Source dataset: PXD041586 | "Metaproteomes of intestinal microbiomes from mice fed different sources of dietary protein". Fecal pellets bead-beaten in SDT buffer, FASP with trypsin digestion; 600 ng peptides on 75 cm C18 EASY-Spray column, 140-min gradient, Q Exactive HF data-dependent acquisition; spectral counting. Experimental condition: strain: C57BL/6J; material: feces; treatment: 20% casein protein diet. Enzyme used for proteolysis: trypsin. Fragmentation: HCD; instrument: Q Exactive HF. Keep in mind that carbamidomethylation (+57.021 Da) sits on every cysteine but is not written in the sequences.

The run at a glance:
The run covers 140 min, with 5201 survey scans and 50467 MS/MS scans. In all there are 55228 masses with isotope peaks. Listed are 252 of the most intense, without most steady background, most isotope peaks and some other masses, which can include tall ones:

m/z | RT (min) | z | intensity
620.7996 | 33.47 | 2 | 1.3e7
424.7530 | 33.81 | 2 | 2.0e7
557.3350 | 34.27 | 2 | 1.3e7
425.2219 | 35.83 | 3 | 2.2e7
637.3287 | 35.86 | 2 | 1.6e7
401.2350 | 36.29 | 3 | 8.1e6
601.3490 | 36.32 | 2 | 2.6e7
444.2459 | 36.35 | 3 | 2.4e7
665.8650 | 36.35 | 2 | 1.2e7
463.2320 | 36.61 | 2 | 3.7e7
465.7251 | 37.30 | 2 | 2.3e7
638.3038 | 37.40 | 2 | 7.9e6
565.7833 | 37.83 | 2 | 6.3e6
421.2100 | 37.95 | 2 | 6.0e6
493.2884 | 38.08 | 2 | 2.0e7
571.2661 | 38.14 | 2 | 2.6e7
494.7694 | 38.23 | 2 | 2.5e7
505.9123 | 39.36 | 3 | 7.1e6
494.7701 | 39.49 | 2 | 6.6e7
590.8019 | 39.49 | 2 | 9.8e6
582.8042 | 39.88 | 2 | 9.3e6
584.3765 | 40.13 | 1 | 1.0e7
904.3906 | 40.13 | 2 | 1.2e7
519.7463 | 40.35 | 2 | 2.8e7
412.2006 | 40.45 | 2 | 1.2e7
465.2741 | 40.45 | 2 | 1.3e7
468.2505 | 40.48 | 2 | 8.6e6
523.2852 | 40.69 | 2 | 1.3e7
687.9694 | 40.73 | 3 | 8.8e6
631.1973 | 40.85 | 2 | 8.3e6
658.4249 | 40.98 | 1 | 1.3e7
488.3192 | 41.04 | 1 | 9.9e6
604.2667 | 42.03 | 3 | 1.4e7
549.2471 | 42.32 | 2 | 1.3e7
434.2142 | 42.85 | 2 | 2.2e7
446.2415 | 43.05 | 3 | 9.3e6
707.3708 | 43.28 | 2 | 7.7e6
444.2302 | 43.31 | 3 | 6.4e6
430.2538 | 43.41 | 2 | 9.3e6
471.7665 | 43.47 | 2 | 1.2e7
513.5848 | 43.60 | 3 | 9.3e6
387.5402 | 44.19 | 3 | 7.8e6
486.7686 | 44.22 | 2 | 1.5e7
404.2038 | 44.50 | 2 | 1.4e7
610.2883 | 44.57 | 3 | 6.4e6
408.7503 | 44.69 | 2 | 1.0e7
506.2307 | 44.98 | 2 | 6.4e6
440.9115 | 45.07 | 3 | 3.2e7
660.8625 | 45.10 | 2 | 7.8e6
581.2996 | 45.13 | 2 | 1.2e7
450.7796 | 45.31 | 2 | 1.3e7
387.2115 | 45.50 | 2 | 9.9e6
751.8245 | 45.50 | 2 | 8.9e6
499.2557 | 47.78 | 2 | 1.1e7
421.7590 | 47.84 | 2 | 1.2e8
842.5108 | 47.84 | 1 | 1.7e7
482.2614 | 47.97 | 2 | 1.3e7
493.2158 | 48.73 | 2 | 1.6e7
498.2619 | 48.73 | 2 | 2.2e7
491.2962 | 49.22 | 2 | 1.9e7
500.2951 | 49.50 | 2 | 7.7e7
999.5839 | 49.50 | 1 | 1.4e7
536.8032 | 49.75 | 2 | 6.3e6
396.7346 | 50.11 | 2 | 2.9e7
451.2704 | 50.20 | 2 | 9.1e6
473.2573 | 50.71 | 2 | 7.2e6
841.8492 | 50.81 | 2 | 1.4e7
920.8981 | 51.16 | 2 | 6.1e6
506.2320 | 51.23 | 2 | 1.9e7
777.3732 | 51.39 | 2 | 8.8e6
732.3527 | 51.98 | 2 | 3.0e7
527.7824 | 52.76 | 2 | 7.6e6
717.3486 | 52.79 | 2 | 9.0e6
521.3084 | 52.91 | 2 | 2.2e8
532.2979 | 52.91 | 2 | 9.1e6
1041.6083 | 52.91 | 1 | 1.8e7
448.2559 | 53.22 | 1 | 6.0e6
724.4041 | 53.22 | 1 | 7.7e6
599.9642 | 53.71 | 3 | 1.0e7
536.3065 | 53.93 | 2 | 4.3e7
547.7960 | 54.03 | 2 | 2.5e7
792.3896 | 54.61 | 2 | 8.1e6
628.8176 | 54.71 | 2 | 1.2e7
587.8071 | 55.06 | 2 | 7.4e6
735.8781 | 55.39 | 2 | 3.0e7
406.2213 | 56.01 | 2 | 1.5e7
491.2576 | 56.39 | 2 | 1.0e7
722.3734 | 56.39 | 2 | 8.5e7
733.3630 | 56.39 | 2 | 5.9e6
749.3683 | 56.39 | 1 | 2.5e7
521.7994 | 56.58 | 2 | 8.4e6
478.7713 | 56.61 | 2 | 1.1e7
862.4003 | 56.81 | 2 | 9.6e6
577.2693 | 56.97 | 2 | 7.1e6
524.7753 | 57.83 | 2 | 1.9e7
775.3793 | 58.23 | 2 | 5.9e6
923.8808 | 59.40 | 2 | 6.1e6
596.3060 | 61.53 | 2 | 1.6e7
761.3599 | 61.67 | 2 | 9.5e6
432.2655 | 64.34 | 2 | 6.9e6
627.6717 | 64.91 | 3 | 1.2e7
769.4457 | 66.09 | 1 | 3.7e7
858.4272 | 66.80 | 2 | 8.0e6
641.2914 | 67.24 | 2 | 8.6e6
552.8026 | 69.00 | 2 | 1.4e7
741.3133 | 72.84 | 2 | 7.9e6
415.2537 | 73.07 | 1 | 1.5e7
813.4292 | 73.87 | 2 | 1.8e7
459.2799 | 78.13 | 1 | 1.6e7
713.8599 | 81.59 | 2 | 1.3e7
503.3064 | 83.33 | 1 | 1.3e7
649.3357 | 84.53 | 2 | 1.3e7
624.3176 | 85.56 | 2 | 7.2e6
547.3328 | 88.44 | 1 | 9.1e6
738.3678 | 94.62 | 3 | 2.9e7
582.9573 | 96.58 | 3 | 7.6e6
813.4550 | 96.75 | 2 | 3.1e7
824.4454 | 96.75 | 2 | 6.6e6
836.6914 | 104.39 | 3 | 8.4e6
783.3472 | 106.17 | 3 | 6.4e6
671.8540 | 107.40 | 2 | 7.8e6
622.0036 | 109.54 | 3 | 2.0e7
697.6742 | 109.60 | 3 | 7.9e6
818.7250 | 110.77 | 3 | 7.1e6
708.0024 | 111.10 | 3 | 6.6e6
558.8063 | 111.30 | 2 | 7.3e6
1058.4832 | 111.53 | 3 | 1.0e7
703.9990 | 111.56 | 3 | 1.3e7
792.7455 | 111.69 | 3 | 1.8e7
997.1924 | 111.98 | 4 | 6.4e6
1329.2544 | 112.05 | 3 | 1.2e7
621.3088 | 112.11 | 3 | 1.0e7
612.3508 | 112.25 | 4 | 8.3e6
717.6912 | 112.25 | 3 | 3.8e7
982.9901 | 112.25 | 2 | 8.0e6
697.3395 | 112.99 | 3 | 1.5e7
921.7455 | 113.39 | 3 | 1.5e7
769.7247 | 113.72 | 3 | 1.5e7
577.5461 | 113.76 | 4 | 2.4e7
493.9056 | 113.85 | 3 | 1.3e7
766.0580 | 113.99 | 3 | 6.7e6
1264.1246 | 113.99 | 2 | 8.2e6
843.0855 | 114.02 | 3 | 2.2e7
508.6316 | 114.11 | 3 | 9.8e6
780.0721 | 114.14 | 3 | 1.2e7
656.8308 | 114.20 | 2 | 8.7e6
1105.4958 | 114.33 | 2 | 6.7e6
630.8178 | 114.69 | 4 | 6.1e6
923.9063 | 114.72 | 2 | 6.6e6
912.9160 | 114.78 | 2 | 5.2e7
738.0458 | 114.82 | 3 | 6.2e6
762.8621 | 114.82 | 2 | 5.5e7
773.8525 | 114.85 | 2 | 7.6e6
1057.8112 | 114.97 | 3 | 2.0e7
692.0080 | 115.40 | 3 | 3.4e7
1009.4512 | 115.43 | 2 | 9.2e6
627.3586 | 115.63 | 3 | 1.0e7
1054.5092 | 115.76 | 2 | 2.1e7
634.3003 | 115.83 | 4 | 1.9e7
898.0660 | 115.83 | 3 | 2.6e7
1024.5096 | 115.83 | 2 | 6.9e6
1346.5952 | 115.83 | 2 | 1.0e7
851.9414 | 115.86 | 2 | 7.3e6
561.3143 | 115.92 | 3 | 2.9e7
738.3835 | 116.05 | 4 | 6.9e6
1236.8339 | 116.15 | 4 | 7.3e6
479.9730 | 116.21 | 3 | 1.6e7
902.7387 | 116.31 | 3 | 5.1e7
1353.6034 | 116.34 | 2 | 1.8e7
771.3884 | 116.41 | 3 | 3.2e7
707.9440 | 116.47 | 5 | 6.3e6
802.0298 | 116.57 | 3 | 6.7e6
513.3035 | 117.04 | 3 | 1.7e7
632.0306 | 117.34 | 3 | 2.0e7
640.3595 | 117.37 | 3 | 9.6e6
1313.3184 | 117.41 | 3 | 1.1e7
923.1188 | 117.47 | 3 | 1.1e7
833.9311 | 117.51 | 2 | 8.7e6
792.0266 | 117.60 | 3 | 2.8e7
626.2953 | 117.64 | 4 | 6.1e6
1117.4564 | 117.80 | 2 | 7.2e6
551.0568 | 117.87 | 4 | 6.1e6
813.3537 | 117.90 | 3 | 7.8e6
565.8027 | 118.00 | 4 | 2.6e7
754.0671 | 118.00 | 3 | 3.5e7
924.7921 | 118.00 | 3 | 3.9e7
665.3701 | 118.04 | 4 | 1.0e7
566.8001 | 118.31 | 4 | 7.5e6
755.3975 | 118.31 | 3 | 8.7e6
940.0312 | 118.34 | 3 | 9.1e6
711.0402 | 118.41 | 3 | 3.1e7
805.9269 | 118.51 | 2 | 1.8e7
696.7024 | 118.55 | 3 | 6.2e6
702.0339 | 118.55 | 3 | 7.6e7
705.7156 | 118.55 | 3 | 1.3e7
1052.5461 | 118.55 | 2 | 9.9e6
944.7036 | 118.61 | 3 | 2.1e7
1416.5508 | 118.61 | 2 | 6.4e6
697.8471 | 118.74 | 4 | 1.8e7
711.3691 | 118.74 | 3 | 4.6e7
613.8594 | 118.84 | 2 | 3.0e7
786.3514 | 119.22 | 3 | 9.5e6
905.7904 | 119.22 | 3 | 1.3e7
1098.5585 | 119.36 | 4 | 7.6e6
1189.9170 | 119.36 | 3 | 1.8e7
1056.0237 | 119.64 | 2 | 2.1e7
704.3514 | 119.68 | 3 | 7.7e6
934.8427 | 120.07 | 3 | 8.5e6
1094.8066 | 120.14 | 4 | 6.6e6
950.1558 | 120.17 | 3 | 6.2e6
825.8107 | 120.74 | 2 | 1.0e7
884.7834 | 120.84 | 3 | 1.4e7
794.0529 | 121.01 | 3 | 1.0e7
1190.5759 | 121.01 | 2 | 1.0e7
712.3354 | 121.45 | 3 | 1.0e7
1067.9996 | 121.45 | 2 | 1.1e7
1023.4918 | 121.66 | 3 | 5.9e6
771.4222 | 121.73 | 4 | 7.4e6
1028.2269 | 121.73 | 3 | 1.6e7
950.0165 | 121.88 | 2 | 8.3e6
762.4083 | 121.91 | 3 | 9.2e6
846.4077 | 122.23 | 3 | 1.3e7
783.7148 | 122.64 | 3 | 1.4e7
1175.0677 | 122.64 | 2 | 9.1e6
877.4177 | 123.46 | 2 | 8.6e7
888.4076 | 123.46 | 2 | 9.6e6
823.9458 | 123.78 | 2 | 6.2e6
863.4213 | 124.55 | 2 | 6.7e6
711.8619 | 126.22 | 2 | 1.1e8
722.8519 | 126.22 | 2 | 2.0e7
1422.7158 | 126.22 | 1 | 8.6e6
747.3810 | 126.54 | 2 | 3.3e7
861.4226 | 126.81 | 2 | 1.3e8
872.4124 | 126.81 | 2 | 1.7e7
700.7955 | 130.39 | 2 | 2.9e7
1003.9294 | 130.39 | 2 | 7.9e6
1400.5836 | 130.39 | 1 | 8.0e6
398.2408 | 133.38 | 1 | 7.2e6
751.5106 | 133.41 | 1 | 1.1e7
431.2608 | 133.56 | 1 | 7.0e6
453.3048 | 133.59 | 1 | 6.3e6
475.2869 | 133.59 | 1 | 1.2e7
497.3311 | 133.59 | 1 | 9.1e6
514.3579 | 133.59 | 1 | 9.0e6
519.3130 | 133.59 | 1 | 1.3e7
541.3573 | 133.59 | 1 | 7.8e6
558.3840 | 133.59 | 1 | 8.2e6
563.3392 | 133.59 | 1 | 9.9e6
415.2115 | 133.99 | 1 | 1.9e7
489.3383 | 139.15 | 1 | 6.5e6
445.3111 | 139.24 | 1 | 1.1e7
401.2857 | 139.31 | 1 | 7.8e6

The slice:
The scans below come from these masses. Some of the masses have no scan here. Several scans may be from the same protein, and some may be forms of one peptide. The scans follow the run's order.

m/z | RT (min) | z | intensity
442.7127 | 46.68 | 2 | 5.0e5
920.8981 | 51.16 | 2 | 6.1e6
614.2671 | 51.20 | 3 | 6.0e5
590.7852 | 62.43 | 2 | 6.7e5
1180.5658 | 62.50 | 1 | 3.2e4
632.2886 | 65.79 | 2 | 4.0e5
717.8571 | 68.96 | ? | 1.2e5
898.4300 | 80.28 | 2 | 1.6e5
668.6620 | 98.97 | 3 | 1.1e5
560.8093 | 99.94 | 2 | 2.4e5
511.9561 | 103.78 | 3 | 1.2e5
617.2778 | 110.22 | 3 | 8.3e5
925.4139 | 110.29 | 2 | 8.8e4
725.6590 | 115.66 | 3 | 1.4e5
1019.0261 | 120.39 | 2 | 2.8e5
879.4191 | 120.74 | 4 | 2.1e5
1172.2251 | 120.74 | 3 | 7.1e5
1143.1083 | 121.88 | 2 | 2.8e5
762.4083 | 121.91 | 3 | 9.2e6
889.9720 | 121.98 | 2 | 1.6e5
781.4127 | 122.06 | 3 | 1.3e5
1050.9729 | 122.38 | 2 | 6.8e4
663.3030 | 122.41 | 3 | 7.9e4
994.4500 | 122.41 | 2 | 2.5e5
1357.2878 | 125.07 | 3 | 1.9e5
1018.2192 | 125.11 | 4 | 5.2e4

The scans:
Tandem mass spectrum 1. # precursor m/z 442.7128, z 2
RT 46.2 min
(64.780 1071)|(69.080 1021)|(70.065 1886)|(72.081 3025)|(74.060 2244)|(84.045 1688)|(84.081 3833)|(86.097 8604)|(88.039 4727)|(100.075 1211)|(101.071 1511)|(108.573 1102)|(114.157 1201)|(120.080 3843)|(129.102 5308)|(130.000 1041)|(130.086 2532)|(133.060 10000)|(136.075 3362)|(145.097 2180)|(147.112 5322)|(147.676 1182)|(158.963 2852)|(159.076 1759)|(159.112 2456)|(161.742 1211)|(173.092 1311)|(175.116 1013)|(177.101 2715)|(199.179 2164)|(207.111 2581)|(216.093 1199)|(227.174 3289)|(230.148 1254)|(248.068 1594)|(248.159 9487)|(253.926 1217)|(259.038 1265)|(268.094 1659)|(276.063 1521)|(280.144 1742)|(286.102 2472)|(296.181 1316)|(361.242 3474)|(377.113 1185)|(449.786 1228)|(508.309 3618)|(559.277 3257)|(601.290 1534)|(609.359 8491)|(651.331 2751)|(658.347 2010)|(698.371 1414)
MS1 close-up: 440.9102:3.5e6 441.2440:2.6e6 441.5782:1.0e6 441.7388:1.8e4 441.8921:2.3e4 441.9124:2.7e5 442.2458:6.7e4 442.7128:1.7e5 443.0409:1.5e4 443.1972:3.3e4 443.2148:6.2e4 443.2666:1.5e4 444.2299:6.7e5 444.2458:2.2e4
Assignment: DCTFITK (prob. 0.80)
Fragment ions:
(64.780 1071) (?)|(69.080 1021) (?)|(70.065 1886) (?)|(72.081 3025) (?)|(74.060 2244) (imm T)|(84.045 1688) (?)|(84.081 3833) (imm K-NH3)|(86.097 8604) (imm L/I)|(88.039 4727) (a1+)|(100.075 1211) (?)|(101.071 1511) (?)|(108.573 1102) (?)|(114.157 1201) (?)|(120.080 3843) (imm F)|(129.102 5308) (y1-H2O+)|(130.000 1041) (?)|(130.086 2532) (y1-NH3+)|(133.060 10000) (?)|(136.075 3362) (?)|(145.097 2180) (?)|(147.112 5322) (y1+)|(147.676 1182) (?)|(158.963 2852) (?)|(159.076 1759) (?)|(159.112 2456) (?)|(161.742 1211) (?)|(173.092 1311) (?)|(175.116 1013) (?)|(177.101 2715) (?)|(199.179 2164) (?)|(207.111 2581) (?)|(216.093 1199) (?)|(227.174 3289) (?)|(230.148 1254) (y2-H2O+)|(248.068 1594) (a2+)|(248.159 9487) (y2+)|(253.926 1217) (?)|(259.038 1265) (?)|(268.094 1659) (?)|(276.063 1521) (b2+)|(280.144 1742) (?)|(286.102 2472) (?)|(296.181 1316) (y5-H2O++)|(361.242 3474) (y3+)|(377.113 1185) (b3+)|(449.786 1228) (?)|(508.309 3618) (y4+)|(559.277 3257) (?)|(601.290 1534) (?)|(609.359 8491) (y5+)|(651.331 2751) (?)|(658.347 2010) (?)|(698.371 1414) (?)

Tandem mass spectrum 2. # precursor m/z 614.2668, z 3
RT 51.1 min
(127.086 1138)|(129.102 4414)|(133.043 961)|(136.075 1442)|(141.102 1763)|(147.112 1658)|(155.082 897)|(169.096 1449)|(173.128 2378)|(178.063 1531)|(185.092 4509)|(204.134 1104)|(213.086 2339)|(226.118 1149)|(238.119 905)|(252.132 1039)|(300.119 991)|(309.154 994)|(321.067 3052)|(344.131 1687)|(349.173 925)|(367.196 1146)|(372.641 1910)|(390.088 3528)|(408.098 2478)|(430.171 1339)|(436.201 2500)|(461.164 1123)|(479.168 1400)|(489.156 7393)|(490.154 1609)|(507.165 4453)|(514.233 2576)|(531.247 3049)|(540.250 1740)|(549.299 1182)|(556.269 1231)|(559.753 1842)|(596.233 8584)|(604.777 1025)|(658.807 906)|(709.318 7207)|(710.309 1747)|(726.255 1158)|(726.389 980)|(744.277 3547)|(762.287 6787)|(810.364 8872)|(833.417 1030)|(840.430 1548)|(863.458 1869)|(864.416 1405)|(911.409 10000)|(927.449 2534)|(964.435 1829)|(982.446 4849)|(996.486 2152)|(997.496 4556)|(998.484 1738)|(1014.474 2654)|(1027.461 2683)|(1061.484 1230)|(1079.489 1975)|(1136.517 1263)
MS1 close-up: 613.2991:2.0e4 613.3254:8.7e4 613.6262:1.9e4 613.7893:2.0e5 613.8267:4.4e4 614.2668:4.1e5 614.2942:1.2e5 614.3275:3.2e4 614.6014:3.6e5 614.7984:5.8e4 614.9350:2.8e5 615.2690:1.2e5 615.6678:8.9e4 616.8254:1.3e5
Assignment: CCSVPTGPATTICSSDK (prob. 0.99)
Fragment ions:
(127.086 1138) (internal-GP-CO)|(129.102 4414) (y1-H2O+)|(133.043 961) (a1+)|(136.075 1442) (?)|(141.102 1763) (internal-PA-CO)|(147.112 1658) (y1+)|(155.082 897) (internal-GP)|(169.096 1449) (internal-PA)|(173.128 2378) (?)|(178.063 1531) (?)|(185.092 4509) (?)|(204.134 1104) (?)|(213.086 2339) (?)|(226.118 1149) (internal-GPA)|(238.119 905) (?)|(252.132 1039) (?)|(300.119 991) (?)|(309.154 994) (?)|(321.067 3052) (b2+)|(344.131 1687) (?)|(349.173 925) (y3+)|(367.196 1146) (?)|(372.641 1910) (?)|(390.088 3528) (b3-H2O+)|(408.098 2478) (b3+)|(430.171 1339) (?)|(436.201 2500) (y4+)|(461.164 1123) (?)|(479.168 1400) (a4+)|(489.156 7393) (b4-H2O+)|(490.154 1609) (?)|(507.165 4453) (b4+)|(514.233 2576) (?)|(531.247 3049) (y10-H2O++)|(540.250 1740) (y10++)|(549.299 1182) (?)|(556.269 1231) (?)|(559.753 1842) (y11-H2O++)|(596.233 8584) (y5+)|(604.777 1025) (?)|(658.807 906) (y13-H2O++)|(709.318 7207) (y6+)|(710.309 1747) (?)|(726.255 1158) (?)|(726.389 980) (?)|(744.277 3547) (b7-H2O+)|(762.287 6787) (b7+)|(810.364 8872) (y7+)|(833.417 1030) (?)|(840.430 1548) (?)|(863.458 1869) (?)|(864.416 1405) (?)|(911.409 10000) (y8+)|(927.449 2534) (?)|(964.435 1829) (y9-H2O+)|(982.446 4849) (y9+)|(996.486 2152) (?)|(997.496 4556) (?)|(998.484 1738) (?)|(1014.474 2654) (?)|(1027.461 2683) (?)|(1061.484 1230) (y10-H2O+)|(1079.489 1975) (y10+)|(1136.517 1263) (y11+)

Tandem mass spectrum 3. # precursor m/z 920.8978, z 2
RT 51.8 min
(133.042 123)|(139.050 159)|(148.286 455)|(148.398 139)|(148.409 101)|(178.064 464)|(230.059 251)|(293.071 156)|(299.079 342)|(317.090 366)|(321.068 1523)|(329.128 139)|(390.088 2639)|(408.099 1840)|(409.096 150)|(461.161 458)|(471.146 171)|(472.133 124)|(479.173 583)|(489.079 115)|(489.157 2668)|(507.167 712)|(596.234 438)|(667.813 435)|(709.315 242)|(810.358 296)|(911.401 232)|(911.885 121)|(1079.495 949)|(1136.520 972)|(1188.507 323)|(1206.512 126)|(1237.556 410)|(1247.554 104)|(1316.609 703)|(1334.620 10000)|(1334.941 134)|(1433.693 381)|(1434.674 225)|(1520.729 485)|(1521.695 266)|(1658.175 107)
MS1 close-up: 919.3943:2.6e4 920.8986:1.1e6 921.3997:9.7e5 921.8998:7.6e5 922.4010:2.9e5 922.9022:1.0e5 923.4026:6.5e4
The same neutral mass as scan 2, at another charge. The peaks in common include scan 2's b3+, b4+, y5+, y6+, y7+, y8+, y10+ and y11+.
Assignment: CCSVPTGPATTICSSDK (prob. 0.99)
Fragment ions:
(133.042 123) (a1+)|(139.050 159) (?)|(148.286 455) (?)|(148.398 139) (?)|(148.409 101) (?)|(178.064 464) (?)|(230.059 251) (?)|(293.071 156) (a2+)|(299.079 342) (?)|(317.090 366) (?)|(321.068 1523) (b2+)|(329.128 139) (?)|(390.088 2639) (b3-H2O+)|(408.099 1840) (b3+)|(409.096 150) (?)|(461.161 458) (?)|(471.146 171) (?)|(472.133 124) (?)|(479.173 583) (a4+)|(489.079 115) (?)|(489.157 2668) (b4-H2O+)|(507.167 712) (b4+)|(596.234 438) (y5+)|(667.813 435) (y13++)|(709.315 242) (y6+)|(810.358 296) (y7+)|(911.401 232) (y8+)|(911.885 121) (prec-H2O++)|(1079.495 949) (y10+)|(1136.520 972) (y11+)|(1188.507 323) (?)|(1206.512 126) (?)|(1237.556 410) (y12+)|(1247.554 104) (?)|(1316.609 703) (y13-H2O+)|(1334.620 10000) (y13+)|(1334.941 134) (?)|(1433.693 381) (y14+)|(1434.674 225) (?)|(1520.729 485) (y15+)|(1521.695 266) (?)|(1658.175 107) (?)

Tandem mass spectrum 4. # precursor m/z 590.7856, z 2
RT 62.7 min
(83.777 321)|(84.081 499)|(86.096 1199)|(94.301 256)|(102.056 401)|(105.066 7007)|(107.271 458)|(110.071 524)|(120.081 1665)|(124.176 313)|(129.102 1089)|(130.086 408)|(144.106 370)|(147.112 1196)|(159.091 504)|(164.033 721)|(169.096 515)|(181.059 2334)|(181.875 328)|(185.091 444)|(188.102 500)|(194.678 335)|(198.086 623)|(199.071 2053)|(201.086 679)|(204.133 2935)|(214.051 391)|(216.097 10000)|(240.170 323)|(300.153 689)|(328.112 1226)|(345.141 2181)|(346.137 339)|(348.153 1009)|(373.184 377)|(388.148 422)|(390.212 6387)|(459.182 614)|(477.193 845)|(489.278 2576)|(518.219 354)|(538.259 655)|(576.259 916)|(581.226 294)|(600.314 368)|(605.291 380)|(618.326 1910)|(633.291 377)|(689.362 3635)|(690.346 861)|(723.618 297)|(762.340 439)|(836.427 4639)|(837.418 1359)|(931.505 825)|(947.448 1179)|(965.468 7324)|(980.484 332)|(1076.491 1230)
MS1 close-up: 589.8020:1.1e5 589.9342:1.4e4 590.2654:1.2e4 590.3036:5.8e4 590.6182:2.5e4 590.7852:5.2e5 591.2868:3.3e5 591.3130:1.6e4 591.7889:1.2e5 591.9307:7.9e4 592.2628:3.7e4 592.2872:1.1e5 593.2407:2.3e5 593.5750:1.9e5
Assignment: SQEFAEVWGK (prob. 0.99)
Fragment ions:
(83.777 321) (?)|(84.081 499) (imm K-NH3)|(86.096 1199) (?)|(94.301 256) (?)|(102.056 401) (imm E)|(105.066 7007) (?)|(107.271 458) (?)|(110.071 524) (?)|(120.081 1665) (imm F)|(124.176 313) (?)|(129.102 1089) (y1-H2O+)|(130.086 408) (y1-NH3+)|(144.106 370) (?)|(147.112 1196) (y1+)|(159.091 504) (imm W)|(164.033 721) (?)|(169.096 515) (?)|(181.059 2334) (?)|(181.875 328) (?)|(185.091 444) (?)|(188.102 500) (a2+)|(194.678 335) (?)|(198.086 623) (b2-H2O+)|(199.071 2053) (b2-NH3+)|(201.086 679) (internal-AE)|(204.133 2935) (y2+)|(214.051 391) (?)|(216.097 10000) (b2+)|(240.170 323) (?)|(300.153 689) (internal-AEV)|(328.112 1226) (b3-NH3+)|(345.141 2181) (b3+)|(346.137 339) (?)|(348.153 1009) (internal-EFA)|(373.184 377) (y3-NH3+)|(388.148 422) (?)|(390.212 6387) (y3+)|(459.182 614) (?)|(477.193 845) (internal-EFAE)|(489.278 2576) (y4+)|(518.219 354) (?)|(538.259 655) (y9-H2O++)|(576.259 916) (?)|(581.226 294) (?)|(600.314 368) (y5-H2O+)|(605.291 380) (?)|(618.326 1910) (y5+)|(633.291 377) (?)|(689.362 3635) (y6+)|(690.346 861) (?)|(723.618 297) (?)|(762.340 439) (?)|(836.427 4639) (y7+)|(837.418 1359) (?)|(931.505 825) (?)|(947.448 1179) (?)|(965.468 7324) (y8+)|(980.484 332) (?)|(1076.491 1230) (y9-NH3+)

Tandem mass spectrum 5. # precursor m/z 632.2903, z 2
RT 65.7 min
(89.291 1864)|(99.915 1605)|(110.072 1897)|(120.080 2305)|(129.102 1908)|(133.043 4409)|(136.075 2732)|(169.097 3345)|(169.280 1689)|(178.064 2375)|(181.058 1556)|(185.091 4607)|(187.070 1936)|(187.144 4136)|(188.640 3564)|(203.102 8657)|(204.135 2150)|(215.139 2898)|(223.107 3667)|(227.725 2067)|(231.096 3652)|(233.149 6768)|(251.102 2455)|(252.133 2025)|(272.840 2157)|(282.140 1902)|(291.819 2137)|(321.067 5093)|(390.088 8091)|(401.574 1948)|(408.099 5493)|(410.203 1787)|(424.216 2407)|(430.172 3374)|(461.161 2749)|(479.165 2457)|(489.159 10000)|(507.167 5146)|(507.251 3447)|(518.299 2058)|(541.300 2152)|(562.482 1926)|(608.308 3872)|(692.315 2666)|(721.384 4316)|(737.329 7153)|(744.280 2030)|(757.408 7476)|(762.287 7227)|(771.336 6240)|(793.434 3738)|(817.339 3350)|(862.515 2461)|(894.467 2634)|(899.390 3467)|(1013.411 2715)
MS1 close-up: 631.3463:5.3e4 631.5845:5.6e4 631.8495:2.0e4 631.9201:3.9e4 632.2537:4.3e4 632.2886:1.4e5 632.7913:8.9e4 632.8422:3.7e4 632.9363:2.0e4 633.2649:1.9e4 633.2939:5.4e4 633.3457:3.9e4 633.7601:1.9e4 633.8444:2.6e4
Compared with scan 2, the neutral mass is about 577.21 Da lighter. Recurring here: scan 2's b2+, b3+, b4+ and b7+. Moved by the same mass: that scan's y7+ to 233.149 (y2+ here).
Assignment: CCSVPTGPATTI (prob. 0.90)
Fragment ions:
(89.291 1864) (?)|(99.915 1605) (?)|(110.072 1897) (?)|(120.080 2305) (?)|(129.102 1908) (?)|(133.043 4409) (a1+)|(136.075 2732) (?)|(169.097 3345) (?)|(169.280 1689) (?)|(178.064 2375) (?)|(181.058 1556) (?)|(185.091 4607) (?)|(187.070 1936) (?)|(187.144 4136) (?)|(188.640 3564) (?)|(203.102 8657) (?)|(204.135 2150) (?)|(215.139 2898) (y2-H2O+)|(223.107 3667) (?)|(227.725 2067) (?)|(231.096 3652) (?)|(233.149 6768) (y2+)|(251.102 2455) (?)|(252.133 2025) (?)|(272.840 2157) (?)|(282.140 1902) (?)|(291.819 2137) (?)|(321.067 5093) (b2+)|(390.088 8091) (b3-H2O+)|(401.574 1948) (?)|(408.099 5493) (b3+)|(410.203 1787) (?)|(424.216 2407) (internal-PTGPA)|(430.172 3374) (?)|(461.161 2749) (?)|(479.165 2457) (?)|(489.159 10000) (b4-H2O+)|(507.167 5146) (b4+)|(507.251 3447) (?)|(518.299 2058) (?)|(541.300 2152) (y6-H2O+)|(562.482 1926) (?)|(608.308 3872) (?)|(692.315 2666) (?)|(721.384 4316) (?)|(737.329 7153) (?)|(744.280 2030) (b7-H2O+)|(757.408 7476) (y8+)|(762.287 7227) (b7+)|(771.336 6240) (?)|(793.434 3738) (?)|(817.339 3350) (?)|(862.515 2461) (?)|(894.467 2634) (?)|(899.390 3467) (?)|(1013.411 2715) (b10-H2O+)

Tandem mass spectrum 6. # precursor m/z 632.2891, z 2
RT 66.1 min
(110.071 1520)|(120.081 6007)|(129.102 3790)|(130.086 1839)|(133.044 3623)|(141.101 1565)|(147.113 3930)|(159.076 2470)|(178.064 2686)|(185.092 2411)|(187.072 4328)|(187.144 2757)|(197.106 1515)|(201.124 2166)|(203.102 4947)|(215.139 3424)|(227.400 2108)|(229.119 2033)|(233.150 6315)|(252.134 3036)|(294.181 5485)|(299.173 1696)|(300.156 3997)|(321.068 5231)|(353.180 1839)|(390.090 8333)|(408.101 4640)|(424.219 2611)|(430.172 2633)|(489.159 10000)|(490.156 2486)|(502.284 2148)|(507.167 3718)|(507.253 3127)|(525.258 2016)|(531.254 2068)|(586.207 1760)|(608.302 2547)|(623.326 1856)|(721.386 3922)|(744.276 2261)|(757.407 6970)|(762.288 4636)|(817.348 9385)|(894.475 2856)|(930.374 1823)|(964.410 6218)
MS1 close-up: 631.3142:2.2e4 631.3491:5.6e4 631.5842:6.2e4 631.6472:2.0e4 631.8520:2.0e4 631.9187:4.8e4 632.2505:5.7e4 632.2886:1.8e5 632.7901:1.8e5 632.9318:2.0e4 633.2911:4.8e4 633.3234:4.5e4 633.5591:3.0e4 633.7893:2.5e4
Same precursor as scan 5 and at about the same time. The peaks in common include scan 5's b2+, b3+, b4+, b7+, y2+ and y8+.
Assignment: CCSVPTGPATTI (prob. 0.99)
Fragment ions:
(110.071 1520) (?)|(120.081 6007) (?)|(129.102 3790) (?)|(130.086 1839) (?)|(133.044 3623) (a1+)|(141.101 1565) (?)|(147.113 3930) (?)|(159.076 2470) (?)|(178.064 2686) (?)|(185.092 2411) (?)|(187.072 4328) (?)|(187.144 2757) (?)|(197.106 1515) (?)|(201.124 2166) (?)|(203.102 4947) (?)|(215.139 3424) (y2-H2O+)|(227.400 2108) (?)|(229.119 2033) (?)|(233.150 6315) (y2+)|(252.134 3036) (?)|(294.181 5485) (?)|(299.173 1696) (?)|(300.156 3997) (?)|(321.068 5231) (b2+)|(353.180 1839) (internal-PTGP)|(390.090 8333) (b3-H2O+)|(408.101 4640) (b3+)|(424.219 2611) (internal-PTGPA)|(430.172 2633) (?)|(489.159 10000) (b4-H2O+)|(490.156 2486) (?)|(502.284 2148) (y5+)|(507.167 3718) (b4+)|(507.253 3127) (?)|(525.258 2016) (?)|(531.254 2068) (?)|(586.207 1760) (b5-H2O+)|(608.302 2547) (?)|(623.326 1856) (?)|(721.386 3922) (?)|(744.276 2261) (b7-H2O+)|(757.407 6970) (y8+)|(762.288 4636) (b7+)|(817.348 9385) (?)|(894.475 2856) (?)|(930.374 1823) (b9+)|(964.410 6218) (?)

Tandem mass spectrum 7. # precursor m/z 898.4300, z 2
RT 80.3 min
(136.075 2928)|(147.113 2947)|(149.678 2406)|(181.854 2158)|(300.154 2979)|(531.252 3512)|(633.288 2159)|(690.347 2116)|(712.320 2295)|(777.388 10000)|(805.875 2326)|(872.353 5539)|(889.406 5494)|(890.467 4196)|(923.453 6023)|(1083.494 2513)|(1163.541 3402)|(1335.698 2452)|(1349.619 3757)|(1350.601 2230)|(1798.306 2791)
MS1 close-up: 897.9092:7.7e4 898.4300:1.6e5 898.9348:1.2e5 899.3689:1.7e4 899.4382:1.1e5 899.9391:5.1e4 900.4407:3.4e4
Assignment: no reliable match

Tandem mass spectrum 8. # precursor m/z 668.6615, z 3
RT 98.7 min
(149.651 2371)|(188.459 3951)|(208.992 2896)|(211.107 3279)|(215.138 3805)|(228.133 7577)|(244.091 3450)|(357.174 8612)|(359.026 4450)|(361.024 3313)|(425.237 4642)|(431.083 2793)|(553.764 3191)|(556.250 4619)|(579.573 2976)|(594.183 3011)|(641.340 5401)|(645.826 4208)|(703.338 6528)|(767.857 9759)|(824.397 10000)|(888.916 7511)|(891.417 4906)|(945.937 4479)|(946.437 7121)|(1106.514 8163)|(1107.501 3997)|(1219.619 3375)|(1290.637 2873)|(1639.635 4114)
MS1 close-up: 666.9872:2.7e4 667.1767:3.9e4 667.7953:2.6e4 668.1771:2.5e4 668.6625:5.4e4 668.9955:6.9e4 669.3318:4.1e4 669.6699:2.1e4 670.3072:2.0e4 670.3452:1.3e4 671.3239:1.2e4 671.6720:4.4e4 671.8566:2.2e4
Assignment: LNEIEDALSQCKEDLAR (prob. 0.99)
Fragment ions:
(149.651 2371) (?)|(188.459 3951) (?)|(208.992 2896) (?)|(211.107 3279) (b2-NH3+)|(215.138 3805) (?)|(228.133 7577) (b2+)|(244.091 3450) (internal-NE)|(357.174 8612) (b3+)|(359.026 4450) (?)|(361.024 3313) (?)|(425.237 4642) (?)|(431.083 2793) (?)|(553.764 3191) (y9++)|(556.250 4619) (?)|(579.573 2976) (?)|(594.183 3011) (?)|(641.340 5401) (?)|(645.826 4208) (y11++)|(703.338 6528) (y12++)|(767.857 9759) (y13++)|(824.397 10000) (y14++)|(888.916 7511) (y15++)|(891.417 4906) (y7+)|(945.937 4479) (y16++)|(946.437 7121) (y16++ M+1)|(1106.514 8163) (y9+)|(1107.501 3997) (?)|(1219.619 3375) (y10+)|(1290.637 2873) (y11+)|(1639.635 4114) (?)

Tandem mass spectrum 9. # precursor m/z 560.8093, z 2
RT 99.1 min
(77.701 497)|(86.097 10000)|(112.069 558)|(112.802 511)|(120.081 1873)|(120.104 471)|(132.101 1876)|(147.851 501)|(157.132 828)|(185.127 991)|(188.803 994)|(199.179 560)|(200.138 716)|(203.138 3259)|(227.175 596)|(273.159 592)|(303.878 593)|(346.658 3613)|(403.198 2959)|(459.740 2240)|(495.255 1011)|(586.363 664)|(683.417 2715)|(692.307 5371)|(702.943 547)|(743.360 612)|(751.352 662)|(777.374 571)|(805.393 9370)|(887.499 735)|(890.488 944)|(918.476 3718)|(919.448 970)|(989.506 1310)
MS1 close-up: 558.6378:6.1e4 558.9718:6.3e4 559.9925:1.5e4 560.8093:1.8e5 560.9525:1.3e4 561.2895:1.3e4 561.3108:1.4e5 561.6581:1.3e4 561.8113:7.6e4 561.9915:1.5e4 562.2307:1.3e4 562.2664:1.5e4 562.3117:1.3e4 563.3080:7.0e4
Assignment: FFSIFYLAI (prob. 0.95)
Fragment ions:
(77.701 497) (?)|(86.097 10000) (imm L/I)|(112.069 558) (?)|(112.802 511) (?)|(120.081 1873) (imm F)|(120.104 471) (?)|(132.101 1876) (y1+)|(147.851 501) (?)|(157.132 828) (?)|(185.127 991) (y2-H2O+)|(188.803 994) (?)|(199.179 560) (?)|(200.138 716) (?)|(203.138 3259) (y2+)|(227.175 596) (?)|(273.159 592) (?)|(303.878 593) (?)|(346.658 3613) (?)|(403.198 2959) (?)|(459.740 2240) (?)|(495.255 1011) (b4+)|(586.363 664) (?)|(683.417 2715) (?)|(692.307 5371) (?)|(702.943 547) (?)|(743.360 612) (?)|(751.352 662) (?)|(777.374 571) (?)|(805.393 9370) (b6+)|(887.499 735) (?)|(890.488 944) (?)|(918.476 3718) (b7+)|(919.448 970) (?)|(989.506 1310) (b8+)

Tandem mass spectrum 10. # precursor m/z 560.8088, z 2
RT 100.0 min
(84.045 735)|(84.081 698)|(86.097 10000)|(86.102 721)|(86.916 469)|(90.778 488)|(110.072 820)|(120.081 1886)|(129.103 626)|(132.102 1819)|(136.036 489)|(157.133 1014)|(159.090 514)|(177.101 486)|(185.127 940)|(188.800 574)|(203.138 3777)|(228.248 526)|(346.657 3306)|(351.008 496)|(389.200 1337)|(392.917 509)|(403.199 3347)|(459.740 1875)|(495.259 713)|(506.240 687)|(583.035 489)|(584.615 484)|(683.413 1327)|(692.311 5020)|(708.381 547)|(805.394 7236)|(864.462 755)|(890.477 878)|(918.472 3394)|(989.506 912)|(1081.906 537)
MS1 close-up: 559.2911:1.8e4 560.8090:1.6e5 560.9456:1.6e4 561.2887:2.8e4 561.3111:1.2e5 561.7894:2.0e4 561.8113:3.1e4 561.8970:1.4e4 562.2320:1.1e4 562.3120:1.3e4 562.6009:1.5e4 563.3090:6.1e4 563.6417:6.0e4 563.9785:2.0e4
Same precursor as scan 9. The peaks in common include that scan's b4+, b6+, b7+, b8+, y1+ and y2+.
Assignment: FFSIFYLAI (prob. 0.98)
Fragment ions:
(84.045 735) (?)|(84.081 698) (?)|(86.097 10000) (imm L/I)|(86.102 721) (?)|(86.916 469) (?)|(90.778 488) (?)|(110.072 820) (?)|(120.081 1886) (imm F)|(129.103 626) (?)|(132.102 1819) (y1+)|(136.036 489) (?)|(157.133 1014) (?)|(159.090 514) (?)|(177.101 486) (?)|(185.127 940) (y2-H2O+)|(188.800 574) (?)|(203.138 3777) (y2+)|(228.248 526) (?)|(346.657 3306) (?)|(351.008 496) (?)|(389.200 1337) (?)|(392.917 509) (?)|(403.199 3347) (?)|(459.740 1875) (?)|(495.259 713) (b4+)|(506.240 687) (?)|(583.035 489) (?)|(584.615 484) (?)|(683.413 1327) (?)|(692.311 5020) (?)|(708.381 547) (?)|(805.394 7236) (b6+)|(864.462 755) (?)|(890.477 878) (a7+)|(918.472 3394) (b7+)|(989.506 912) (b8+)|(1081.906 537) (?)

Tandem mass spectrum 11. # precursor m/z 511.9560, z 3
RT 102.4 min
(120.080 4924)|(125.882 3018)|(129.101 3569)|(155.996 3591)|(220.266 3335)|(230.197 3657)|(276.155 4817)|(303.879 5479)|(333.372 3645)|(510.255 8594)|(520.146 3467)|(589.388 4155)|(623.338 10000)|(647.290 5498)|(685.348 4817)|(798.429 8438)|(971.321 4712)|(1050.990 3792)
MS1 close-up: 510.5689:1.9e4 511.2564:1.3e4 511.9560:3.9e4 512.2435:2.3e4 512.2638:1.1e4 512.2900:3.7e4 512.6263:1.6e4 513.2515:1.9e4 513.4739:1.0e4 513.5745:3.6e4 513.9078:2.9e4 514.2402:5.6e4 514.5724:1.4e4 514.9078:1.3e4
Assignment: IELLASNGLLNLTY (prob. 0.60)
Fragment ions:
(120.080 4924) (?)|(125.882 3018) (?)|(129.101 3569) (?)|(155.996 3591) (?)|(220.266 3335) (?)|(230.197 3657) (?)|(276.155 4817) (?)|(303.879 5479) (?)|(333.372 3645) (?)|(510.255 8594) (y4+)|(520.146 3467) (?)|(589.388 4155) (?)|(623.338 10000) (y5+)|(647.290 5498) (?)|(685.348 4817) (?)|(798.429 8438) (b8+)|(971.321 4712) (?)|(1050.990 3792) (?)

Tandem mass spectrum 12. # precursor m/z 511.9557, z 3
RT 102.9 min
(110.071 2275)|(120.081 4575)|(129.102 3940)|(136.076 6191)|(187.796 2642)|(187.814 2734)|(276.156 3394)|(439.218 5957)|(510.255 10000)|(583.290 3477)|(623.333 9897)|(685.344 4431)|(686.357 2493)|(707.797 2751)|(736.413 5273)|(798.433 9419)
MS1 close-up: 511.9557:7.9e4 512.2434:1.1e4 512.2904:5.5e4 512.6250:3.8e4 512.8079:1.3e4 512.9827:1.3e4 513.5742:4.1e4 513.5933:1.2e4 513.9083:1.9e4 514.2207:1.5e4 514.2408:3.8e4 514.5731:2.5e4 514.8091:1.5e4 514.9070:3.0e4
Assignment: EQGEKIILEFLSK (prob. 0.80)
Fragment ions:
(110.071 2275) (?)|(120.081 4575) (imm F)|(129.102 3940) (y1-H2O+)|(136.076 6191) (?)|(187.796 2642) (?)|(187.814 2734) (?)|(276.156 3394) (?)|(439.218 5957) (?)|(510.255 10000) (?)|(583.290 3477) (?)|(623.333 9897) (y5+)|(685.344 4431) (b6+)|(686.357 2493) (?)|(707.797 2751) (?)|(736.413 5273) (y6+)|(798.433 9419) (b7+)

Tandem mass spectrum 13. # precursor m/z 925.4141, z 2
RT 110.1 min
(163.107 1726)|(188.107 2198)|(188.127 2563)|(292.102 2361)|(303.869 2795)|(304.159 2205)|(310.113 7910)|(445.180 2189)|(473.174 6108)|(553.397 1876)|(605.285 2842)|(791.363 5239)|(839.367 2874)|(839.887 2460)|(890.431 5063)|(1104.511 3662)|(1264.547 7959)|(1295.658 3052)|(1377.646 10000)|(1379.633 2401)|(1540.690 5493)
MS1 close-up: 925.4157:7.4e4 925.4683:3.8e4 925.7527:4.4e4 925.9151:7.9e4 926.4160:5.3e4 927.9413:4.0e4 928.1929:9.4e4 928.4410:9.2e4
Assignment: GDHYLCDVVWATEER (prob. 0.99)
Fragment ions:
(163.107 1726) (?)|(188.107 2198) (?)|(188.127 2563) (?)|(292.102 2361) (b3-H2O+)|(303.869 2795) (?)|(304.159 2205) (y2+)|(310.113 7910) (b3+)|(445.180 2189) (a4+)|(473.174 6108) (b4+)|(553.397 1876) (?)|(605.285 2842) (y5+)|(791.363 5239) (y6+)|(839.367 2874) (?)|(839.887 2460) (?)|(890.431 5063) (y7+)|(1104.511 3662) (?)|(1264.547 7959) (y10+)|(1295.658 3052) (?)|(1377.646 10000) (y11+)|(1379.633 2401) (?)|(1540.690 5493) (y12+)

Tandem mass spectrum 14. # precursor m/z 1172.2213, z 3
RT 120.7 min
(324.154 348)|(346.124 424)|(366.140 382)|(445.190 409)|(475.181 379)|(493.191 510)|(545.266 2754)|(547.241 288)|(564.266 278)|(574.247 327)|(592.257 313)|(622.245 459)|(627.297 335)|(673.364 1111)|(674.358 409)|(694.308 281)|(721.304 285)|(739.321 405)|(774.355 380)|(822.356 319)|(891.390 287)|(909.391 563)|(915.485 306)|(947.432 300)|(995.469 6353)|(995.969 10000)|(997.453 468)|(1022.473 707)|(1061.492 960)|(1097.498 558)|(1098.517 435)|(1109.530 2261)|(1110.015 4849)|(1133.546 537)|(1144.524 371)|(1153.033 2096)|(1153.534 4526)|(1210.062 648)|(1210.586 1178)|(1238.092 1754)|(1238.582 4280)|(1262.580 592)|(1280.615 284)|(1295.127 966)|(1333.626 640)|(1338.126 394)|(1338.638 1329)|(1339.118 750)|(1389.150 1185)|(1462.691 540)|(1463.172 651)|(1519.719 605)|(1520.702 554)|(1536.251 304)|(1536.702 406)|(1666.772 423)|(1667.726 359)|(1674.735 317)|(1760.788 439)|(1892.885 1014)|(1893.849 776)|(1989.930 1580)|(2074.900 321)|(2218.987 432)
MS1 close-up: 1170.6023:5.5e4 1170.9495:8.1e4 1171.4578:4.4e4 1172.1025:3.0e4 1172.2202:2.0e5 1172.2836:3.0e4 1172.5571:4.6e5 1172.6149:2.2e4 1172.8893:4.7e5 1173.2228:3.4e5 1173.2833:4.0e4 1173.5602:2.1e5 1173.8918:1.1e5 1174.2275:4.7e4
Assignment: VSEEFFTSLGLSPMPPEFWAESMLEKPTDGR (prob. 0.99)
Fragment ions:
(324.154 348) (internal-PPE)|(346.124 424) (internal-SEE)|(366.140 382) (?)|(445.190 409) (b4+)|(475.181 379) (?)|(493.191 510) (internal-SEEF)|(545.266 2754) (y5+)|(547.241 288) (?)|(564.266 278) (a5+)|(574.247 327) (b5-H2O+)|(592.257 313) (b5+)|(622.245 459) (?)|(627.297 335) (?)|(673.364 1111) (y6+)|(674.358 409) (?)|(694.308 281) (?)|(721.304 285) (b6-H2O+)|(739.321 405) (b6+)|(774.355 380) (?)|(822.356 319) (b7-H2O+)|(891.390 287) (?)|(909.391 563) (b8-H2O+)|(915.485 306) (y8+)|(947.432 300) (?)|(995.469 6353) (y17++)|(995.969 10000) (y17++ M+1)|(997.453 468) (?)|(1022.473 707) (b9-H2O+)|(1061.492 960) (?)|(1097.498 558) (b10+)|(1098.517 435) (?)|(1109.530 2261) (y19++)|(1110.015 4849) (?)|(1133.546 537) (y10+)|(1144.524 371) (y20-NH3++)|(1153.033 2096) (y20++)|(1153.534 4526) (y20++ M+1)|(1210.062 648) (?)|(1210.586 1178) (b11+)|(1238.092 1754) (y22++)|(1238.582 4280) (?)|(1262.580 592) (y11+)|(1280.615 284) (?)|(1295.127 966) (?)|(1333.626 640) (y12+)|(1338.126 394) (y24++)|(1338.638 1329) (?)|(1339.118 750) (?)|(1389.150 1185) (?)|(1462.691 540) (?)|(1463.172 651) (?)|(1519.719 605) (y13+)|(1520.702 554) (?)|(1536.251 304) (?)|(1536.702 406) (?)|(1666.772 423) (y14+)|(1667.726 359) (?)|(1674.735 317) (?)|(1760.788 439) (?)|(1892.885 1014) (y16+)|(1893.849 776) (?)|(1989.930 1580) (y17+)|(2074.900 321) (?)|(2218.987 432) (?)

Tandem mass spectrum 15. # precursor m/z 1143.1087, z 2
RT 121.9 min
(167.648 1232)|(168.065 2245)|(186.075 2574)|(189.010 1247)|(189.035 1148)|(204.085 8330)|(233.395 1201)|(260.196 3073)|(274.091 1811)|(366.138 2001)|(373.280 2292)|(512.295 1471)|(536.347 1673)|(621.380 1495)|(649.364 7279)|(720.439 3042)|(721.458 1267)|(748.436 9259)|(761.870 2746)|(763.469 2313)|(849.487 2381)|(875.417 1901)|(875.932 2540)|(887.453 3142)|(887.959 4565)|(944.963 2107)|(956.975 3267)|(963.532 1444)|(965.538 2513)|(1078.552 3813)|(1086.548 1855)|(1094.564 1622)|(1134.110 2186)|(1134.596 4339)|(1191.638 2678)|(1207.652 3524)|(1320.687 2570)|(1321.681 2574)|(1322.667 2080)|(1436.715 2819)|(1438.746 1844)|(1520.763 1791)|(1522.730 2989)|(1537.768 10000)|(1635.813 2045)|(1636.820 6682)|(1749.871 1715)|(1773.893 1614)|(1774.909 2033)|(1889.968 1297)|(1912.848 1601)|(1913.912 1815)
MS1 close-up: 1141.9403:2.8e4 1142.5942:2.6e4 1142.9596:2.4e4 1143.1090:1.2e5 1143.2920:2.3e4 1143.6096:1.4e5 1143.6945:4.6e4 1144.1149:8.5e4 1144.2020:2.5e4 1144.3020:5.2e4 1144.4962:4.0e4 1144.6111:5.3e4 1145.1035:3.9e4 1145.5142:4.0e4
Assignment: IGLLDHVTNDIESDINYLLK (prob. 0.99)
Fragment ions:
(167.648 1232) (?)|(168.065 2245) (?)|(186.075 2574) (?)|(189.010 1247) (?)|(189.035 1148) (?)|(204.085 8330) (?)|(233.395 1201) (?)|(260.196 3073) (y2+)|(274.091 1811) (?)|(366.138 2001) (?)|(373.280 2292) (y3+)|(512.295 1471) (?)|(536.347 1673) (y4+)|(621.380 1495) (?)|(649.364 7279) (b6+)|(720.439 3042) (a7+)|(721.458 1267) (?)|(748.436 9259) (b7+)|(761.870 2746) (b14++)|(763.469 2313) (y6+)|(849.487 2381) (b8+)|(875.417 1901) (?)|(875.932 2540) (?)|(887.453 3142) (y15++)|(887.959 4565) (y15++ M+1)|(944.963 2107) (y16++)|(956.975 3267) (b17++)|(963.532 1444) (b9+)|(965.538 2513) (y8+)|(1078.552 3813) (b10+)|(1086.548 1855) (y19++)|(1094.564 1622) (y9+)|(1134.110 2186) (prec-H2O++)|(1134.596 4339) (prec-NH3++)|(1191.638 2678) (b11+)|(1207.652 3524) (y10+)|(1320.687 2570) (b12+)|(1321.681 2574) (b12+ M+1)|(1322.667 2080) (y11+)|(1436.715 2819) (y12+)|(1438.746 1844) (?)|(1520.763 1791) (y13-NH3+)|(1522.730 2989) (b14+)|(1537.768 10000) (y13+)|(1635.813 2045) (b15+)|(1636.820 6682) (y14+)|(1749.871 1715) (b16+)|(1773.893 1614) (y15+)|(1774.909 2033) (y15+ M+1)|(1889.968 1297) (?)|(1912.848 1601) (?)|(1913.912 1815) (?)

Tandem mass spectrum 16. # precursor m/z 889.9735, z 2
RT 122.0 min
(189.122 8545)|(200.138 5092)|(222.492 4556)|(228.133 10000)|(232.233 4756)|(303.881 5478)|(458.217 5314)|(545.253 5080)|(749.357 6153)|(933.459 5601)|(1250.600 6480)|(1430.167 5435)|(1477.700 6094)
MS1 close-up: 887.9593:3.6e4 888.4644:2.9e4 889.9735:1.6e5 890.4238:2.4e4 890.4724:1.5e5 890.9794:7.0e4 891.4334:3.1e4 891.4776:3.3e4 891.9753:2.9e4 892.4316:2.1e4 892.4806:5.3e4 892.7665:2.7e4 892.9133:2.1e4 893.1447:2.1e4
Assignment: LNWATYLASTENIIVA (prob. 0.75)
Fragment ions:
(189.122 8545) (y2+)|(200.138 5092) (a2+)|(222.492 4556) (?)|(228.133 10000) (b2+)|(232.233 4756) (?)|(303.881 5478) (?)|(458.217 5314) (?)|(545.253 5080) (?)|(749.357 6153) (b6+)|(933.459 5601) (?)|(1250.600 6480) (b11+)|(1430.167 5435) (?)|(1477.700 6094) (?)

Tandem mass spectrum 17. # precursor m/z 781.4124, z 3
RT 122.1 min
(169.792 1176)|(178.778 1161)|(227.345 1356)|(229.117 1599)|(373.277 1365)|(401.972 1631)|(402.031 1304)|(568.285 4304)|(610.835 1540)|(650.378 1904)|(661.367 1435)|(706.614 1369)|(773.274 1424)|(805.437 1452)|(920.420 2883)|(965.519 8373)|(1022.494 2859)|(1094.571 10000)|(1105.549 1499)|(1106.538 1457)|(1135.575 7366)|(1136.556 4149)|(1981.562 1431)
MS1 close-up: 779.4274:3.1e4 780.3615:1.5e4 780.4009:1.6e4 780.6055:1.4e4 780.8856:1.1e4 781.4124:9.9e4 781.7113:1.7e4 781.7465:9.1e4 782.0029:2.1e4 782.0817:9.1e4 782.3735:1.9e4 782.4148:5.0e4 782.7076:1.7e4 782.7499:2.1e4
Assignment: unknown

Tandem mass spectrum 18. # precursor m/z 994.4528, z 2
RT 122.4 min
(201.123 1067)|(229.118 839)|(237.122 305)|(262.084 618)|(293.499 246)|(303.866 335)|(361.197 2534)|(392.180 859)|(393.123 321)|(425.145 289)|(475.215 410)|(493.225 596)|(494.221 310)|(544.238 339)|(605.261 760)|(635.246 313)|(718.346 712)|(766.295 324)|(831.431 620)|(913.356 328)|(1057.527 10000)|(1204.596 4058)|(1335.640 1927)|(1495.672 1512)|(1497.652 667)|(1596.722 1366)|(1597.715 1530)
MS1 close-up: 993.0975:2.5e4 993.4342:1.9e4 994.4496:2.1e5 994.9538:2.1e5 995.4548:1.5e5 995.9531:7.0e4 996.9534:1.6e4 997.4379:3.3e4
Assignment: DLYTCMFPELIEDWR (prob. 0.99)
Fragment ions:
(201.123 1067) (a2+)|(229.118 839) (b2+)|(237.122 305) (?)|(262.084 618) (internal-TC)|(293.499 246) (?)|(303.866 335) (?)|(361.197 2534) (y2+)|(392.180 859) (b3+)|(393.123 321) (internal-TCM)|(425.145 289) (internal-YTC)|(475.215 410) (b4-H2O+)|(493.225 596) (b4+)|(494.221 310) (?)|(544.238 339) (internal-IEDW)|(605.261 760) (y4+)|(635.246 313) (b5-H2O+)|(718.346 712) (y5+)|(766.295 324) (b6-H2O+)|(831.431 620) (y6+)|(913.356 328) (b7-H2O+)|(1057.527 10000) (y8+)|(1204.596 4058) (y9+)|(1335.640 1927) (y10+)|(1495.672 1512) (y11+)|(1497.652 667) (?)|(1596.722 1366) (y12+)|(1597.715 1530) (y12+ M+1)

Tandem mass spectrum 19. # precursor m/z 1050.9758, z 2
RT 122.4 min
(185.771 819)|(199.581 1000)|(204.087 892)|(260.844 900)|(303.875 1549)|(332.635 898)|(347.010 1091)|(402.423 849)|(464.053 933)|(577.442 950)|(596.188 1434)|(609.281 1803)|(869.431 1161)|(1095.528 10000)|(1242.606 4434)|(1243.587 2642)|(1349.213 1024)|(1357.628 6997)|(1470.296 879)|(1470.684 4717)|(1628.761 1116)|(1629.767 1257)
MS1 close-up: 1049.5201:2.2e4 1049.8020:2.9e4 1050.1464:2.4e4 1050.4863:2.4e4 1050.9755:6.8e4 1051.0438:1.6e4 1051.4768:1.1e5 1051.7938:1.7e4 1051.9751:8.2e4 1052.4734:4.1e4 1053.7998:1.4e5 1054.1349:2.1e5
Assignment: DADGNGTIDFPEFLTMMAR (prob. 0.90)
Fragment ions:
(185.771 819) (?)|(199.581 1000) (?)|(204.087 892) (?)|(260.844 900) (?)|(303.875 1549) (?)|(332.635 898) (?)|(347.010 1091) (?)|(402.423 849) (?)|(464.053 933) (?)|(577.442 950) (?)|(596.188 1434) (?)|(609.281 1803) (y5+)|(869.431 1161) (y7+)|(1095.528 10000) (y9+)|(1242.606 4434) (y10+)|(1243.587 2642) (?)|(1349.213 1024) (?)|(1357.628 6997) (y11+)|(1470.296 879) (?)|(1470.684 4717) (y12+)|(1628.761 1116) (y14+)|(1629.767 1257) (y14+ M+1)

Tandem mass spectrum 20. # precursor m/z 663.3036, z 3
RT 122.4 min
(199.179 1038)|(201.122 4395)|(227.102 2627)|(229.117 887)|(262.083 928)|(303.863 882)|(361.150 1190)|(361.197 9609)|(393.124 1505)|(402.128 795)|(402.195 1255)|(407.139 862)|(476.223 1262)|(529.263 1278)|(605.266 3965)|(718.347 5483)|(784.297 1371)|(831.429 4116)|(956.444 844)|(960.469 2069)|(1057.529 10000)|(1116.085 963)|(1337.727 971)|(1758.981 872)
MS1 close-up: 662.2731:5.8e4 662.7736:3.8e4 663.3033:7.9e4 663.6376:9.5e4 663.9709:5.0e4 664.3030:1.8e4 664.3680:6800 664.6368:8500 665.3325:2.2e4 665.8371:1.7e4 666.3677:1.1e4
Same neutral mass as scan 18, at another charge and at about the same time. The peaks in common include that scan's b2+, y2+, y4+, y5+, y6+ and y8+.
Assignment: DLYTCMFPELIEDWR (prob. 0.99)
Fragment ions:
(199.179 1038) (?)|(201.122 4395) (a2+)|(227.102 2627) (internal-PE)|(229.117 887) (b2+)|(262.083 928) (internal-TC)|(303.863 882) (?)|(361.150 1190) (?)|(361.197 9609) (y2+)|(393.124 1505) (internal-TCM)|(402.128 795) (?)|(402.195 1255) (?)|(407.139 862) (?)|(476.223 1262) (y3+)|(529.263 1278) (y8++)|(605.266 3965) (y4+)|(718.347 5483) (y5+)|(784.297 1371) (b6+)|(831.429 4116) (y6+)|(956.444 844) (?)|(960.469 2069) (y7+)|(1057.529 10000) (y8+)|(1116.085 963) (?)|(1337.727 971) (?)|(1758.981 872) (?)

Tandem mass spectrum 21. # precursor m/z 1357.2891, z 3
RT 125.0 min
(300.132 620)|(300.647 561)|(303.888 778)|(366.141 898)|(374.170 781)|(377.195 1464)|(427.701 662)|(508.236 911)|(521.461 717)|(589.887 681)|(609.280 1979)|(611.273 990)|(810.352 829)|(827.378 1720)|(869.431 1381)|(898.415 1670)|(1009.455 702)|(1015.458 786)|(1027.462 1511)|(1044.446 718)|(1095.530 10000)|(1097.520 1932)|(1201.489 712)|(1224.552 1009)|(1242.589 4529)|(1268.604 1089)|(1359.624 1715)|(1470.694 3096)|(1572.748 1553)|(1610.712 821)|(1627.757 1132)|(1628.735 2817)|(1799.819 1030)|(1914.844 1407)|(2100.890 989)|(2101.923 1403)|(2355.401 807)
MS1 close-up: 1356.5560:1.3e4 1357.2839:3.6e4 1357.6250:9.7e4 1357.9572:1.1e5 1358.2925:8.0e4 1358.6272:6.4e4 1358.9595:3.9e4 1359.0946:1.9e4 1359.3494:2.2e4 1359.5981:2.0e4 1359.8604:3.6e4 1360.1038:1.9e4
Compared with scan 19, the neutral mass is about 1968.91 Da heavier. The peaks in common include that scan's y5+, y7+, y9+, y10+ and y12+.
Assignment: SLGQNPTEAELQDMINEVDADGNGTIDFPEFLTMMAR (prob. 0.90)
Fragment ions:
(300.132 620) (?)|(300.647 561) (?)|(303.888 778) (?)|(366.141 898) (?)|(374.170 781) (internal-FPE)|(377.195 1464) (y3+)|(427.701 662) (?)|(508.236 911) (y4+)|(521.461 717) (?)|(589.887 681) (?)|(609.280 1979) (y5+)|(611.273 990) (?)|(810.352 829) (b8-NH3+)|(827.378 1720) (b8+)|(869.431 1381) (y7+)|(898.415 1670) (b9+)|(1009.455 702) (b10-H2O+)|(1015.458 786) (?)|(1027.462 1511) (b10+)|(1044.446 718) (?)|(1095.530 10000) (y9+)|(1097.520 1932) (?)|(1201.489 712) (?)|(1224.552 1009) (?)|(1242.589 4529) (y10+)|(1268.604 1089) (b12+)|(1359.624 1715) (?)|(1470.694 3096) (y12+)|(1572.748 1553) (?)|(1610.712 821) (b15-NH3+)|(1627.757 1132) (b15+)|(1628.735 2817) (?)|(1799.819 1030) (y16+)|(1914.844 1407) (y17+)|(2100.890 989) (y19+)|(2101.923 1403) (?)|(2355.401 807) (?)

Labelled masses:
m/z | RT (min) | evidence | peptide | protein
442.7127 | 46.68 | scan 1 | DCTFITK (uncertain) | Dpp4, if the peptide is right
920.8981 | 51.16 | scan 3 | CCSVPTGPATTICSSDK | Krtap3-1 (or a close relative), a contaminant
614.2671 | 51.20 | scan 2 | CCSVPTGPATTICSSDK | Krtap3-1 (or a close relative), a contaminant
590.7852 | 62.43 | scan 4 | SQEFAEVWGK | Ace
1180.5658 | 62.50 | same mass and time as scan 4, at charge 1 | SQEFAEVWGK | Ace
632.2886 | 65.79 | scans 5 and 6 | CCSVPTGPATTI | Krtap3-1 (or a close relative), a contaminant
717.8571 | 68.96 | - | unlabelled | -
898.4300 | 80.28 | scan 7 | unlabelled | -
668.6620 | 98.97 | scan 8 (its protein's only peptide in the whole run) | LNEIEDALSQCKEDLAR | Krt1 (or a close relative), a contaminant (rests on one peptide)
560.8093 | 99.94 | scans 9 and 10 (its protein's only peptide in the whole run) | FFSIFYLAI | Slc15a1 (rests on one peptide)
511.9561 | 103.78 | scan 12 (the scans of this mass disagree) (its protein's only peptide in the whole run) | EQGEKIILEFLSK (uncertain) | Msh2, if the peptide is right (rests on one peptide)
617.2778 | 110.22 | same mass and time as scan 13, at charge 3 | GDHYLCDVVWATEER | Dpp4
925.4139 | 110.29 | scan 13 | GDHYLCDVVWATEER | Dpp4
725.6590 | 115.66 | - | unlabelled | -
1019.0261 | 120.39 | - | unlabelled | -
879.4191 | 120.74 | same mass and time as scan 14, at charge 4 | VSEEFFTSLGLSPMPPEFWAESMLEKPTDGR | Ace
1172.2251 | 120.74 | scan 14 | VSEEFFTSLGLSPMPPEFWAESMLEKPTDGR | Ace
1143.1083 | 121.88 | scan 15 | IGLLDHVTNDIESDINYLLK | Ace
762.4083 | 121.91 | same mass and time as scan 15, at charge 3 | IGLLDHVTNDIESDINYLLK | Ace
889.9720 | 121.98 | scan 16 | LNWATYLASTENIIVA (uncertain) | Dpp4, if the peptide is right
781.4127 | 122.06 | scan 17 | unlabelled | -
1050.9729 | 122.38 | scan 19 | DADGNGTIDFPEFLTMMAR | Calm1 (or a close relative)
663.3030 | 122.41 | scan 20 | DLYTCMFPELIEDWR | Siae
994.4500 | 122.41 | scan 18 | DLYTCMFPELIEDWR | Siae
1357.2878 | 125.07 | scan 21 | SLGQNPTEAELQDMINEVDADGNGTIDFPEFLTMMAR | Calm1 (or a close relative)
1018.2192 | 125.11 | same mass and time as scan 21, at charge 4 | SLGQNPTEAELQDMINEVDADGNGTIDFPEFLTMMAR | Calm1 (or a close relative)

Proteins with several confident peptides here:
- Scans 2, 3, 5 and 6: 2 peptides of Keratin-associated protein 3-1 (Krtap3-1, A2A591, Mus musculus), a common contaminant. These scans cover residues 8-24 of its 98 residues. Each could also come from a close relative.
- Scans 4, 14 and 15: 3 peptides of Angiotensin-converting enzyme (Ace, P09470, Mus musculus). These scans cover residues 95-104, 330-360 and 442-461 of its 1312 residues.
- Scans 19 and 21: 2 peptides of Calmodulin-1 (Calm1, P0DP26, Mus musculus). These scans cover residues 39-75 of its 149 residues. Each could also come from a close relative.